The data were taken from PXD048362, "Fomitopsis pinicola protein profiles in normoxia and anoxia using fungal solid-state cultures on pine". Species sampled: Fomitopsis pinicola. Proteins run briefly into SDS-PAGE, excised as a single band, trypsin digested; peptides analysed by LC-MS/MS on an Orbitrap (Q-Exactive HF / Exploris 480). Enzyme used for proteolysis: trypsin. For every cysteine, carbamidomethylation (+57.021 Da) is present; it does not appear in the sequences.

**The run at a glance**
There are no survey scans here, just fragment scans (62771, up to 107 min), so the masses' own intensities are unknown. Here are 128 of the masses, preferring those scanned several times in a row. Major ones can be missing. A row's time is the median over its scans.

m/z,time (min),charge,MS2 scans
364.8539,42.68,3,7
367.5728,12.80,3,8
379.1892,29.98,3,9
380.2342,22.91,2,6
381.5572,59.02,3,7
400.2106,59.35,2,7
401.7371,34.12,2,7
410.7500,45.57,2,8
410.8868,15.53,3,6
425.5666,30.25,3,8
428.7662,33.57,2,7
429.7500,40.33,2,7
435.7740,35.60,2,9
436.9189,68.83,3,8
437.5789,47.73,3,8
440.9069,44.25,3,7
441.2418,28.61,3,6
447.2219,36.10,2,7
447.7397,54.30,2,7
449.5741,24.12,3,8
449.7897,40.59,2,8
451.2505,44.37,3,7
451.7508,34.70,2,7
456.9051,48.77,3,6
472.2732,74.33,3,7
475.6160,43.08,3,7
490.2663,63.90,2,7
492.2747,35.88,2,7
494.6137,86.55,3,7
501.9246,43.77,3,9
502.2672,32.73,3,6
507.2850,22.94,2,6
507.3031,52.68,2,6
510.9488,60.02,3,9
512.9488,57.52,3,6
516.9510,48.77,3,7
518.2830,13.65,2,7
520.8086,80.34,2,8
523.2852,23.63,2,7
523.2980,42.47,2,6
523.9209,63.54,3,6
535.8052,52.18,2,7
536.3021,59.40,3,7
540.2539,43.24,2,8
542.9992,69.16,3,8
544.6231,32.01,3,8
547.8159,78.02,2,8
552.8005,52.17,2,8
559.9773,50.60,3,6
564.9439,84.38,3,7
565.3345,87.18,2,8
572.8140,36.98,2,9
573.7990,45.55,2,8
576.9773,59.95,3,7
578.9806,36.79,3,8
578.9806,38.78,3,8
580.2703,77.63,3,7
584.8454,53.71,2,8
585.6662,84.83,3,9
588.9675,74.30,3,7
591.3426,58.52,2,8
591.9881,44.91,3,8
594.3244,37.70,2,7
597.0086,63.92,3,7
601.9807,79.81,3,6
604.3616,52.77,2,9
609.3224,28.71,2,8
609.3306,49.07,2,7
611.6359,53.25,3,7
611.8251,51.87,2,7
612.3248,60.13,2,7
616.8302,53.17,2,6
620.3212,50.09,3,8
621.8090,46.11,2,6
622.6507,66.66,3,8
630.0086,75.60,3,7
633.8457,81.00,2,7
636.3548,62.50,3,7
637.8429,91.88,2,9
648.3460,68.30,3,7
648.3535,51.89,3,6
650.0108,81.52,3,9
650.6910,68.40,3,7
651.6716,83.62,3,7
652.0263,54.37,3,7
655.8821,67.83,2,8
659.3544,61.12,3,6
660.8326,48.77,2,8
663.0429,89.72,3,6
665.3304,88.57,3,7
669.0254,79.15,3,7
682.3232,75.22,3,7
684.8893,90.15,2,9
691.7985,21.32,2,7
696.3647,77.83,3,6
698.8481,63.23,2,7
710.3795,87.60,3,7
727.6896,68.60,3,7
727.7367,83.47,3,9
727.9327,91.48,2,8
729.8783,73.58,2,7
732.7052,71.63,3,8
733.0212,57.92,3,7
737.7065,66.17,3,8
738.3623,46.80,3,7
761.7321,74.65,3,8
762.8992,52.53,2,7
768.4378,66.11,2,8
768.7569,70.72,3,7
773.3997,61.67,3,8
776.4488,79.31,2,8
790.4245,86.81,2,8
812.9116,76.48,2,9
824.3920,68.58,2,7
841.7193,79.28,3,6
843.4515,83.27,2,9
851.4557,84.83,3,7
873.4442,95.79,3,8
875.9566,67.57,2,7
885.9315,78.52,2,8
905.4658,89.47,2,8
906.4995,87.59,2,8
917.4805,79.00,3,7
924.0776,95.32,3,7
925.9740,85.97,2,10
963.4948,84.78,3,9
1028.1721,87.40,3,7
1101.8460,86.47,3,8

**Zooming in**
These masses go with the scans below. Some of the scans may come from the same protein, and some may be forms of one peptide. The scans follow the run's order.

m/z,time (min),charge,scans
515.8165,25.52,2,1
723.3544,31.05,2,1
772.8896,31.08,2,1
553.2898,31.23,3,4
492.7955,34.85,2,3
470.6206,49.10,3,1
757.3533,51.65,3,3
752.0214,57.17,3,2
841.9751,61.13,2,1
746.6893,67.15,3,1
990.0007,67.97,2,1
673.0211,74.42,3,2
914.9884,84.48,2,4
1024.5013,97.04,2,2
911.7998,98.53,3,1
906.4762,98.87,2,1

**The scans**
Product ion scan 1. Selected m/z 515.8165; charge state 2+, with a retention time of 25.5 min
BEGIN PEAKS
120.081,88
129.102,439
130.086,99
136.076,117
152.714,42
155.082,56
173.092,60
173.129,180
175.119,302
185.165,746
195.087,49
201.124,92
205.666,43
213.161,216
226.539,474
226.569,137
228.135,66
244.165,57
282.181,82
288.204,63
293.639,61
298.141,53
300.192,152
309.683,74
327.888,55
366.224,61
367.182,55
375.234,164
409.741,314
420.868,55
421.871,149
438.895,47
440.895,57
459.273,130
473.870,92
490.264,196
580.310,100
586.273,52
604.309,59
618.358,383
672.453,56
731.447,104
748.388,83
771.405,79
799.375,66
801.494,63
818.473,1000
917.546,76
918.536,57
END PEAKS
Peak identities: 175.119: y1 +R, 375.234: y3 +TV, 490.264: y4 +D, 618.358: y5 +K, 309.683: y5^2, 731.447: y6 +L, 366.224: y6^2, 818.473: y7 +S, 409.741: y7^2, 917.546: y8 +V, 459.273: y8^2, 213.161: b2 +LV, 300.192: b3 +S, 282.181: b3-H2O, 185.165: a2, 173.129: internal SL-CO, 201.124: internal SL
Call: LVSLKDTVR, almost certain, 99%
From: ATP synthase subunit beta (FOMPIDRAFT_159522, S8FSB8, Fomitopsis schrenkii)

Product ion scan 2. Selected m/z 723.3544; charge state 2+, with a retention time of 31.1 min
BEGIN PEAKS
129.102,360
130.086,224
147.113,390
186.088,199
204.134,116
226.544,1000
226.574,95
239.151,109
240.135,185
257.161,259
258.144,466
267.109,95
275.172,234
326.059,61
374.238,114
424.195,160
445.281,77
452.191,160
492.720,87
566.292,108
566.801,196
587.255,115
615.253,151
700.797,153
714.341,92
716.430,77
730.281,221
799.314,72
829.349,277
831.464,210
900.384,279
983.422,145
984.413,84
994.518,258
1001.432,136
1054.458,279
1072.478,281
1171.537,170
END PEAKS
Peak identities: 147.113: y1 +K, 275.172: y2 +Q, 374.238: y3 +V, 445.281: y4 +A, 716.430: y7 +VAT, 831.464: y8 +D, 994.518: y9 +Y, 566.292: y10^2 +H, 186.088: b2 +GQ, 452.191: b4 +EH, 615.253: b5 +Y, 730.281: b6 +D, 829.349: b7 +V, 900.384: b8 +A, 1001.432: b9 +T, 1072.478: b10 +A, 1171.537: b11 +V, 129.102: y1-H2O, 130.086: y1-NH3, 257.161: y2-H2O, 258.144: y2-NH3, 983.422: b9-H2O, 984.413: b9-NH3, 1054.458: b10-H2O, 424.195: a4, 587.255: a5, 714.341: parent-H2O^2, 267.109: internal EH
Call: GQEHYDVATAVQK, almost certain, 99%
From: ATP synthase subunit beta (FOMPIDRAFT_159522, S8FSB8, Fomitopsis schrenkii)

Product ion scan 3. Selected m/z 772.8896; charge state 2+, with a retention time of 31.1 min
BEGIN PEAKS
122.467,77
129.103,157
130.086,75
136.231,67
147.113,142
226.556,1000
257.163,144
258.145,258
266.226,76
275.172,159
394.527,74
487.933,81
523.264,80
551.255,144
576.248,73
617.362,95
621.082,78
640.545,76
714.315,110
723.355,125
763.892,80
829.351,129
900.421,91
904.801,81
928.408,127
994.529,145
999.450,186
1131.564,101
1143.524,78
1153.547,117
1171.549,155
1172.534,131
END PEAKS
Relative to scan 2, the neutral mass is about 99.07 Da heavier. The peaks in common include scan 2's y1, y2 and y9. Shifted by that mass: scan 2's b4 to 551.255 (b5 here), b5 to 714.315 (b6 here), b6 to 829.351 (b7 here), b7 to 928.408 (b8 here), b8 to 999.450 (b9 here).
Peak identities: 147.113: y1 +K, 275.172: y2 +Q, 617.362: y6, 994.529: y9 +YDV, 1131.564: y10 +H, 723.355: y13^2 +GQE, 551.255: b5, 714.315: b6 +Y, 829.351: b7 +D, 928.408: b8 +V, 999.450: b9 +A, 1171.549: b11 +TA, 130.086: y1-NH3, 258.145: y2-NH3, 1153.547: b11-H2O, 129.103: a2, 257.163: a3, 523.264: a5, 900.421: a8, 763.892: parent-H2O^2
Call: VGQEHYDVATAVQK, almost certain, 99%
From: ATP synthase subunit beta (FOMPIDRAFT_159522, S8FSB8, Fomitopsis schrenkii)

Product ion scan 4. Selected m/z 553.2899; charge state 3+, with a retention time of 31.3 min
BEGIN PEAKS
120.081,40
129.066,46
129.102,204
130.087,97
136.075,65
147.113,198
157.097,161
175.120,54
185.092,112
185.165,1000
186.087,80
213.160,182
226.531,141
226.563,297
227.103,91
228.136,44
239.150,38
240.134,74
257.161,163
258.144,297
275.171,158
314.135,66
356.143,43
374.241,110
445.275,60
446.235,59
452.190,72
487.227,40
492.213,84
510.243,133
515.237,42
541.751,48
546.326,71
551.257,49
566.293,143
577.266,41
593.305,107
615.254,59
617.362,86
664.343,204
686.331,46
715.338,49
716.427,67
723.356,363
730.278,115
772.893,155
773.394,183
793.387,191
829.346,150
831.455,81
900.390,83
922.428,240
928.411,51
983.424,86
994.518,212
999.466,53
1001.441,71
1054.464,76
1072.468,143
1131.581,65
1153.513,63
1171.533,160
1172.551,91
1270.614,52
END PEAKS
Compared with scan 3, this peptide measures about 113.08 Da heavier. Recurring here: scan 3's y1, y2, y6, y9, y10 and y13^2. Moved by the same mass: scan 3's b5 to 664.343 (b6 here).
Peak identities: 147.113: y1 +K, 275.171: y2 +Q, 374.241: y3 +V, 445.275: y4 +A, 546.326: y5 +T, 617.362: y6 +A, 716.427: y7 +V, 831.455: y8 +D, 994.518: y9 +Y, 1131.581: y10 +H, 566.293: y10^2, 723.356: y13^2 +GQE, 772.893: y14^2 +V, 213.160: b2 +IV, 664.343: b6, 129.102: y1-H2O, 130.087: y1-NH3, 257.161: y2-H2O, 258.144: y2-NH3, 686.331: y12-NH3^2, 185.165: a2, 157.097: internal VG, 186.087: internal GQ, 228.136: internal VQ, 452.190: internal GQEH, 136.075: immonium Y, 773.394: y14^2+i
Call: IVGQEHYDVATAVQK, almost certain, 99%
From: ATP synthase subunit beta (FOMPIDRAFT_159522, S8FSB8, Fomitopsis schrenkii)
Looks chimeric with: SPEEAFEAAR, charge 2, m/z 553.76; its peaks: 175.120: y1, 185.092: b2, 314.135: b3, 446.235: y4, 593.305: y5, 793.387: y7, 922.428: y8

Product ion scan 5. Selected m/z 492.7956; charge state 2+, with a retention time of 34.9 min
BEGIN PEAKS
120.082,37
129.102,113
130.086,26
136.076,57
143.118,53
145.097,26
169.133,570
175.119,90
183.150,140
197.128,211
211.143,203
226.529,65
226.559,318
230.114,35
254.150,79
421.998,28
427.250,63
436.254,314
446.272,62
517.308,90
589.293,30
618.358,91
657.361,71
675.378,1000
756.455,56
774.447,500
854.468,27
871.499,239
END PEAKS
Peak identities: 175.119: y1 +R, 446.272: y4 +TLG, 517.308: y5 +A, 618.358: y6 +T, 675.378: y7 +G, 774.447: y8 +V, 871.499: y9 +P, 436.254: y9^2, 211.143: b2 +IP, 657.361: y7-H2O, 854.468: y9-NH3, 427.250: y9-H2O^2, 183.150: a2, 169.133: internal PV-CO, 197.128: internal PV, 230.114: internal GTA, 254.150: internal PVG
Call: IPVGTATLGR, almost certain, 99%
From: ATP synthase subunit beta (FOMPIDRAFT_159522, S8FSB8, Fomitopsis schrenkii)

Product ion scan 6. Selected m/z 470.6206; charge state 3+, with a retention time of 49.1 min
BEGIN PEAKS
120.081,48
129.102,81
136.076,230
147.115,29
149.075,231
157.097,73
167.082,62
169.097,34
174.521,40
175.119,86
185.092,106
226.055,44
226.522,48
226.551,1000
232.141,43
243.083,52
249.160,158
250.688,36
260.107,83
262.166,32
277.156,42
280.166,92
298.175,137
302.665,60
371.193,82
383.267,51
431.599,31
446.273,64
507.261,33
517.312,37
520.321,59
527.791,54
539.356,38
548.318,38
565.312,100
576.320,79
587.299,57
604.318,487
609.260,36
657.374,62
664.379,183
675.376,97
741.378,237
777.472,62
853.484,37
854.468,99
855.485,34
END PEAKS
Against scan 5, the neutral mass is about 425.26 Da heavier. The peaks in common include scan 5's y1, y4, y5 and y7.
Peak identities: 175.119: y1 +R, 232.141: y2 +G, 446.273: y4 +TL, 517.312: y5 +A, 675.376: y7 +GT, 185.092: b2 +SP, 298.175: b3 +I, 539.356: b5 +KI, 657.374: y7-H2O, 853.484: y9-H2O, 854.468: y9-NH3, 167.082: b2-H2O, 280.166: b3-H2O, 157.097: a2
Call: SPIKIPVGTATLGR, almost certain, 99%
From: ATP synthase subunit beta (FOMPIDRAFT_159522, S8FSB8, Fomitopsis schrenkii)

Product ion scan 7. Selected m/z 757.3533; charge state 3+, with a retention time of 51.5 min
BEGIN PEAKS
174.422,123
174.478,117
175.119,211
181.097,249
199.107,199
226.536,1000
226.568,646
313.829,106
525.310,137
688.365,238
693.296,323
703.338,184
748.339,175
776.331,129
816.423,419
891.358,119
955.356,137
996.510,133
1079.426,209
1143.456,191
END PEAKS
Peak identities: 175.119: y1 +R, 693.296: y6, 955.356: y8 +DM[+15.9949], 1143.456: y10 +ST, 525.310: b6, 688.365: b7 +Y, 816.423: b8 +Q, 776.331: y7-CH4SO, 891.358: y8-CH4SO, 996.510: b10-H2O
Call: IPSAVGYQPTLSTDM[+15.9949]GGM[+15.9949]QER, highly likely, 90%
From: ATP synthase subunit beta (FOMPIDRAFT_159522, S8FSB8, Fomitopsis schrenkii)

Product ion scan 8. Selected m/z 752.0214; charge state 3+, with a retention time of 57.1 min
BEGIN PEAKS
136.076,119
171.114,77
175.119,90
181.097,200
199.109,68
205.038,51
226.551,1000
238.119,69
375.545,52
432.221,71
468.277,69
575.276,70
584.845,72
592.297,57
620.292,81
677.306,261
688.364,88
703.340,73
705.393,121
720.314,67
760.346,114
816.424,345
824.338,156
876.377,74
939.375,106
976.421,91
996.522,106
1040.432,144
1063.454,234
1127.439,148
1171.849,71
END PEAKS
Against scan 7, the neutral mass is about 16.00 Da lighter. Recurring here: scan 7's b7, b8 and y1. Shifted by that mass: that scan's y6 to 677.306, y8 to 939.375, y10 to 1127.439.
Peak identities: 175.119: y1 +R, 432.221: y3 +QE, 620.292: y5 +GM, 677.306: y6 +G, 824.338: y7 +M[+15.9949], 939.375: y8 +D, 1040.432: y9 +T, 1127.439: y10 +S, 468.277: b5, 688.364: b7 +GY, 816.424: b8 +Q, 760.346: y7-CH4SO, 976.421: y9-CH4SO, 1063.454: y10-CH4SO, 996.522: b10-H2O, 171.114: internal AV, 181.097: internal PT-H2O, 199.109: internal PT, 136.076: immonium Y
Call: IPSAVGYQPTLSTDM[+15.9949]GGMQER, almost certain, 98%
From: ATP synthase subunit beta (FOMPIDRAFT_159522, S8FSB8, Fomitopsis schrenkii)

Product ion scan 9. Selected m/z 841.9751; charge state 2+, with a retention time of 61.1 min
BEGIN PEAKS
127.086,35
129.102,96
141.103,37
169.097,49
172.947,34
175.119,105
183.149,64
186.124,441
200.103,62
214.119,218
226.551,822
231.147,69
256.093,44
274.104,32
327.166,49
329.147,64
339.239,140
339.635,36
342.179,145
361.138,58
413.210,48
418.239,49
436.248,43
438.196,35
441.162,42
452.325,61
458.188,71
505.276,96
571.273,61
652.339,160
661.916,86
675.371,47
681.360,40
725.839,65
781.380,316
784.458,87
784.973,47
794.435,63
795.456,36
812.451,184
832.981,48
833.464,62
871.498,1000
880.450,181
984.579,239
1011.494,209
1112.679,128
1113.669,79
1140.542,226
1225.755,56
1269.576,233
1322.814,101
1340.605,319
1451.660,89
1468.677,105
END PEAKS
Compared with scan 6, the neutral mass is about 273.10 Da heavier. The peaks in common include that scan's y1 and y7. Moved by the same mass: that scan's b2 to 458.188 (b5 here), b3 to 571.273 (b6 here), b5 to 812.451 (b8 here).
Peak identities: 175.119: y1 +R, 675.371: y7, 871.498: y9 +PV, 436.248: y9^2, 984.579: y10 +I, 1112.679: y11 +K, 1225.755: y12 +I, 1322.814: y13 +P, 661.916: y13^2, 784.458: y16^2 +TGS, 274.104: b3 +DTG, 361.138: b4 +S, 458.188: b5 +P, 571.273: b6 +I, 812.451: b8 +KI, 256.093: b3-H2O, 681.360: b7-H2O, 794.435: b8-H2O, 832.981: parent-H2O^2, 833.464: parent-NH3^2, 339.239: internal PIK, 452.325: internal PIKI
Call: DTGSPIKIPVGTATLGR, almost certain, 99%
From: ATP synthase subunit beta (FOMPIDRAFT_159522, S8FSB8, Fomitopsis schrenkii)

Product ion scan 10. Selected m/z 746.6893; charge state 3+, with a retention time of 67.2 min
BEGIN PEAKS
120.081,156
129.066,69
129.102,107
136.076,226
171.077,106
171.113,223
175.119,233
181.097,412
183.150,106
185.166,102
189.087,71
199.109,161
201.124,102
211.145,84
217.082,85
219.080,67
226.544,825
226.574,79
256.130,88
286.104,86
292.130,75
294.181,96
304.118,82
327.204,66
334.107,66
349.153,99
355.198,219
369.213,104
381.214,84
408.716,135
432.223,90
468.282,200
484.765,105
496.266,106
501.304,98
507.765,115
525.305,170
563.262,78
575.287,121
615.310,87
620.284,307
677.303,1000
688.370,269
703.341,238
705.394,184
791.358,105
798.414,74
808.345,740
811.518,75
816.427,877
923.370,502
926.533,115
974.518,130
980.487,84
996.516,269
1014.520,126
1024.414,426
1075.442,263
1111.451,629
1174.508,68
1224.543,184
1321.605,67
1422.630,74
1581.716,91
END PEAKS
Relative to scan 8, this peptide measures about 16.00 Da lighter. Recurring here: scan 8's b5, b7, b8, y1, y3, y5 and y6. Shifted by that mass: scan 8's y7 to 808.345, y8 to 923.370, y9 to 1024.414, y10 to 1111.451.
Peak identities: 175.119: y1 +R, 432.223: y3 +QE, 563.262: y4 +M, 620.284: y5 +G, 677.303: y6 +G, 808.345: y7 +M, 923.370: y8 +D, 1024.414: y9 +T, 1111.451: y10 +S, 1224.543: y11 +L, 1422.630: y13 +PT, 211.145: b2 +IP, 369.213: b4 +SA, 468.282: b5 +V, 525.305: b6 +G, 688.370: b7 +Y, 816.427: b8 +Q, 1014.520: b10 +PT, 798.414: b8-H2O, 996.516: b10-H2O, 183.150: a2, 171.077: internal ST-H2O, 171.113: internal AV, 181.097: internal PT-H2O, 189.087: internal ST, 199.109: internal PT, 201.124: internal LS, 217.082: internal TD, 256.130: internal PSA, 292.130: internal YQ, 349.153: internal GYQ, 355.198: internal PSAV, 575.287: internal PSAVGY, 136.076: immonium Y
Call: IPSAVGYQPTLSTDMGGMQER, almost certain, 98%
From: ATP synthase subunit beta (FOMPIDRAFT_159522, S8FSB8, Fomitopsis schrenkii)

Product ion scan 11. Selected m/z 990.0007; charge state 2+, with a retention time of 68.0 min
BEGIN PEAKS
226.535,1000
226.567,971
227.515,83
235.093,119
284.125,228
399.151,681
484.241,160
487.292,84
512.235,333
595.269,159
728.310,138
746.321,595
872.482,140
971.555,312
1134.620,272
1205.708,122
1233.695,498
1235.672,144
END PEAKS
Peak identities: 235.093: y2 +TD, 746.321: y7, 487.292: b5, 872.482: b9, 971.555: b10 +V, 1134.620: b11 +Y, 1233.695: b12 +V, 728.310: y7-H2O, 284.125: internal PAD, 399.151: internal PADD, 512.235: internal PADDL
Call: KGSITSVQAVYVPADDLTD, highly likely, 90%
From: ATP synthase subunit beta (FOMPIDRAFT_159522, S8FSB8, Fomitopsis schrenkii)

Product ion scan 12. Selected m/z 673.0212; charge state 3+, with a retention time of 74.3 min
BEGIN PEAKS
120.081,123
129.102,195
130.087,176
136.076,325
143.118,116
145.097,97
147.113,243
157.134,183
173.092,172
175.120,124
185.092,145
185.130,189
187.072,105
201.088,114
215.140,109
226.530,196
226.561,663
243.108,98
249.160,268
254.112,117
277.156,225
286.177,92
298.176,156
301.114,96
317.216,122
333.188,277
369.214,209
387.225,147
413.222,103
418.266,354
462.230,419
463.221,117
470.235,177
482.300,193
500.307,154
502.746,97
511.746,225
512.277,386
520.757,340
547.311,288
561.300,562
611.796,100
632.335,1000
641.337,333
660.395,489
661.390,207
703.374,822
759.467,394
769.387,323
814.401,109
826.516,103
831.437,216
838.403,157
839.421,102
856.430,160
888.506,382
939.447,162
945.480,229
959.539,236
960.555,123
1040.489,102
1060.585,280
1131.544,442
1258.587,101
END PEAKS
Peak identities: 147.113: y1 +K, 317.216: y3 +GI, 418.266: y4 +T, 547.311: y5 +E, 660.395: y6 +L, 759.467: y7 +V, 888.506: y8 +E, 959.539: y9 +A, 1060.585: y10 +T, 413.222: b4, 512.277: b5 +V, 641.337: b6 +E, 769.387: b7 +Q, 856.430: b8 +S, 1258.587: b12, 129.102: y1-H2O, 130.087: y1-NH3, 838.403: b8-H2O, 939.447: b9-H2O, 1040.489: b10-H2O, 120.081: immonium F
Call: PPAFVEQSTTAEVLETGIK, almost certain, 99%
From: ATP synthase subunit beta (FOMPIDRAFT_159522, S8FSB8, Fomitopsis schrenkii)

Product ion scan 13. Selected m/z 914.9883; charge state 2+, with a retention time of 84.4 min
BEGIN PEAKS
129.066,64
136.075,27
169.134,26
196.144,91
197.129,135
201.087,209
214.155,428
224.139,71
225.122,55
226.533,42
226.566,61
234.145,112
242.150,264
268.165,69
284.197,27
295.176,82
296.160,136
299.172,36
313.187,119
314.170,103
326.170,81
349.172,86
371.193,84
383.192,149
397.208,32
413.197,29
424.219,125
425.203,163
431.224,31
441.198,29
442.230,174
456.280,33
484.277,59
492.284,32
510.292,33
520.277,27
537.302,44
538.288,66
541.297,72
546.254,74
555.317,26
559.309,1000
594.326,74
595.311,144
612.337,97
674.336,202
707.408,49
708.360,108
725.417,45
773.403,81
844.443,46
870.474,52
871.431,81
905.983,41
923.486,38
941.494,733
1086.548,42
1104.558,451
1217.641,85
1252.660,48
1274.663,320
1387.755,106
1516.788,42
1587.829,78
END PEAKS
Peak identities: 234.145: y2 +SK, 349.172: y3 +D, 559.309: y5 +PL, 674.336: y6 +D, 773.403: y7 +V, 844.443: y8 +A, 941.494: y9 +P, 1104.558: y10 +Y, 1217.641: y11 +I, 1274.663: y12 +G, 1387.755: y13 +L, 1516.788: y14 +E, 1587.829: y15 +A, 242.150: b2 +QI, 313.187: b3 +A, 442.230: b4 +E, 555.317: b5 +L, 612.337: b6 +G, 725.417: b7 +I, 541.297: y5-H2O, 923.486: y9-H2O, 1086.548: y10-H2O, 224.139: b2-H2O, 225.122: b2-NH3, 295.176: b3-H2O, 296.160: b3-NH3, 424.219: b4-H2O, 425.203: b4-NH3, 537.302: b5-H2O, 538.288: b5-NH3, 594.326: b6-H2O, 595.311: b6-NH3, 707.408: b7-H2O, 870.474: b8-H2O, 1252.660: b12-H2O, 214.155: a2, 905.983: parent-H2O^2, 201.087: internal AE, 268.165: internal PAV, 284.197: internal LGI, 314.170: internal IAE, 326.170: internal DPL, 371.193: internal AELG, 383.192: internal PAVD, 441.198: internal DPLD, 136.075: immonium Y
Call: QIAELGIYPAVDPLDSK, almost certain, 99%
From: ATP synthase subunit beta (FOMPIDRAFT_159522, S8FSB8, Fomitopsis schrenkii)

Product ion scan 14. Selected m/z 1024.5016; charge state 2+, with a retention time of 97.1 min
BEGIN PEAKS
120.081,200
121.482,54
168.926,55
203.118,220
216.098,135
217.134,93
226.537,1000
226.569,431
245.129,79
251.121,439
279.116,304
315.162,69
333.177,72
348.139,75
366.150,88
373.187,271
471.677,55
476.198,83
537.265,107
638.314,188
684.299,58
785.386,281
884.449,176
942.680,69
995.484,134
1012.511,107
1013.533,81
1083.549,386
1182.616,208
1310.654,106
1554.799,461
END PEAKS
Peak identities: 333.177: y3 +EGK, 537.265: y5 +GF, 638.314: y6 +T, 785.386: y7 +F, 884.449: y8 +V, 1012.511: y9 +Q, 1083.549: y10 +A, 1182.616: y11 +V, 1554.799: y14 +PFQ, 279.116: b2 +FM, 366.150: b3 +S, 315.162: y3-H2O, 995.484: y9-NH3, 348.139: b3-H2O, 476.198: b4-H2O, 251.121: a2, 216.098: internal SQ, 217.134: internal PF-CO, 245.129: internal PF, 373.187: internal QPF, 120.081: immonium F
Call: FMSQPFQVAQVFTGFEGK, almost certain, 99%
From: ATP synthase subunit beta (FOMPIDRAFT_159522, S8FSB8, Fomitopsis schrenkii)

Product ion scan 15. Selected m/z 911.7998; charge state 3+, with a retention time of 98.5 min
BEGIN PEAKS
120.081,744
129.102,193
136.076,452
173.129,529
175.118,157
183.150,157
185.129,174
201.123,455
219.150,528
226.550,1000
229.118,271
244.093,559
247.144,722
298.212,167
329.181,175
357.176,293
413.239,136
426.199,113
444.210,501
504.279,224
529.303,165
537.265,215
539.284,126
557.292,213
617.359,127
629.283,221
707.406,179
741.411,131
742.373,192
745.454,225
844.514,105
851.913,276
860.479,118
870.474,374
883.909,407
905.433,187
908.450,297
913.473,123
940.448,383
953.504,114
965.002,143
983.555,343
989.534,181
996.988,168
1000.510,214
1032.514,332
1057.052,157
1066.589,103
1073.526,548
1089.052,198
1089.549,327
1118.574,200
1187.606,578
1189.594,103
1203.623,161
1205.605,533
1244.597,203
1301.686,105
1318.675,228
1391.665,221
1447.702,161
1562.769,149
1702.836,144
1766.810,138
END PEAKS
Peak identities: 175.118: y1 +R, 504.279: y4 +TVE, 617.359: y5 +L, 745.454: y6 +K, 860.479: y7 +D, 989.534: y8 +E, 1118.574: y9 +E, 1205.605: y10 +S, 1318.675: y11 +L, 1447.702: y12 +E, 1562.769: y13 +D, 1766.810: y15 +GM[+15.9949], 883.909: y15^2, 940.448: y16^2 +L, 996.988: y17^2 +I, 1032.514: y18^2 +A, 1089.052: y19^2 +I, 201.123: b2 +SL, 329.181: b3 +Q, 444.210: b4 +D, 557.292: b5 +I, 741.411: b7 +IA, 1187.606: y10-H2O, 851.913: y15-CH4SO^2, 908.450: y16-CH4SO^2, 1000.510: y18-CH4SO^2, 1057.052: y19-CH4SO^2, 426.199: b4-H2O, 539.284: b5-H2O, 173.129: a2, 298.212: internal IIA, 357.176: internal LQD, 413.239: internal DIIA, 1089.549: y19^2+i
Call: SLQDIIAILGM[+15.9949]DELSEEDKLTVER, almost certain, 99%
From: ATP synthase subunit beta (FOMPIDRAFT_159522, S8FSB8, Fomitopsis schrenkii)

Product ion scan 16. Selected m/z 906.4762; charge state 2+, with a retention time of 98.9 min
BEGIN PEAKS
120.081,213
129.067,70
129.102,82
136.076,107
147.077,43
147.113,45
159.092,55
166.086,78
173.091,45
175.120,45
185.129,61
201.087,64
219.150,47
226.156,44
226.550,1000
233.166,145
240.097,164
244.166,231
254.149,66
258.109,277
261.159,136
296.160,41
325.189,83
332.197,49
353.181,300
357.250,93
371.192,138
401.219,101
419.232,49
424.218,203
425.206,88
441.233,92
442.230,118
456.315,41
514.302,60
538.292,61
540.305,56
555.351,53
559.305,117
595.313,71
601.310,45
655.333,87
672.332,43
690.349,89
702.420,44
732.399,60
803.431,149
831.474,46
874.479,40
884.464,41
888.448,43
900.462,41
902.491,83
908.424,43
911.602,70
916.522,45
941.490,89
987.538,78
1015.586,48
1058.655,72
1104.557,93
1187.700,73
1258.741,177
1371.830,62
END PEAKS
Against scan 13, this peptide measures about 17.02 Da lighter. Recurring here: that scan's y5, y9 and y10. Shifted by that mass: scan 13's b3 to 296.160, b4 to 425.206, b5 to 538.292, b6 to 595.313.
Peak identities: 147.113: y1 +K, 559.305: y5, 941.490: y9, 1104.557: y10 +Y, 296.160: b3 +[-17.0265]-QIA, 425.206: b4 +E, 538.292: b5 +L, 595.313: b6 +G, 129.102: y1-H2O, 136.076: immonium Y
Call: [-17.0265]-QIAELGIYPAVDPLDSK, highly likely, 90%
From: ATP synthase subunit beta (FOMPIDRAFT_159522, S8FSB8, Fomitopsis schrenkii)

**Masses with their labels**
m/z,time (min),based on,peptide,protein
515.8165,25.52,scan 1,LVSLKDTVR,ATP synthase subunit beta (S8FSB8)
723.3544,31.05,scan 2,GQEHYDVATAVQK,ATP synthase subunit beta (S8FSB8)
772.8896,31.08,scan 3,VGQEHYDVATAVQK,ATP synthase subunit beta (S8FSB8)
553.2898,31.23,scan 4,IVGQEHYDVATAVQK,ATP synthase subunit beta (S8FSB8)
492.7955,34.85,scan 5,IPVGTATLGR,ATP synthase subunit beta (S8FSB8)
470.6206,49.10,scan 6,SPIKIPVGTATLGR,ATP synthase subunit beta (S8FSB8)
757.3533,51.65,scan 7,IPSAVGYQPTLSTDM[+15.9949]GGM[+15.9949]QER,ATP synthase subunit beta (S8FSB8)
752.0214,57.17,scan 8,IPSAVGYQPTLSTDM[+15.9949]GGMQER,ATP synthase subunit beta (S8FSB8)
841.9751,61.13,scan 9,DTGSPIKIPVGTATLGR,ATP synthase subunit beta (S8FSB8)
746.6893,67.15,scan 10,IPSAVGYQPTLSTDMGGMQER,ATP synthase subunit beta (S8FSB8)
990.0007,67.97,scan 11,KGSITSVQAVYVPADDLTD,ATP synthase subunit beta (S8FSB8)
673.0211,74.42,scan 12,PPAFVEQSTTAEVLETGIK,ATP synthase subunit beta (S8FSB8)
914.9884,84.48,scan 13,QIAELGIYPAVDPLDSK,ATP synthase subunit beta (S8FSB8)
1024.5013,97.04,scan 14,FMSQPFQVAQVFTGFEGK,ATP synthase subunit beta (S8FSB8)
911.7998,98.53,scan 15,SLQDIIAILGM[+15.9949]DELSEEDKLTVER,ATP synthase subunit beta (S8FSB8)
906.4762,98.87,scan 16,[-17.0265]-QIAELGIYPAVDPLDSK,ATP synthase subunit beta (S8FSB8)

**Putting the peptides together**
- Scans 1, 2, 3, 4, 5, 6, 7, 8, 9, 10, 11, 12, 13, 14, 15 and 16: 13 peptides of ATP synthase subunit beta (FOMPIDRAFT_159522, S8FSB8, Fomitopsis schrenkii). These scans cover residues 138-154, 181-199, 335-355, 361-379, 398-414, 422-436, 443-466 and 473-499 of its 540 residues.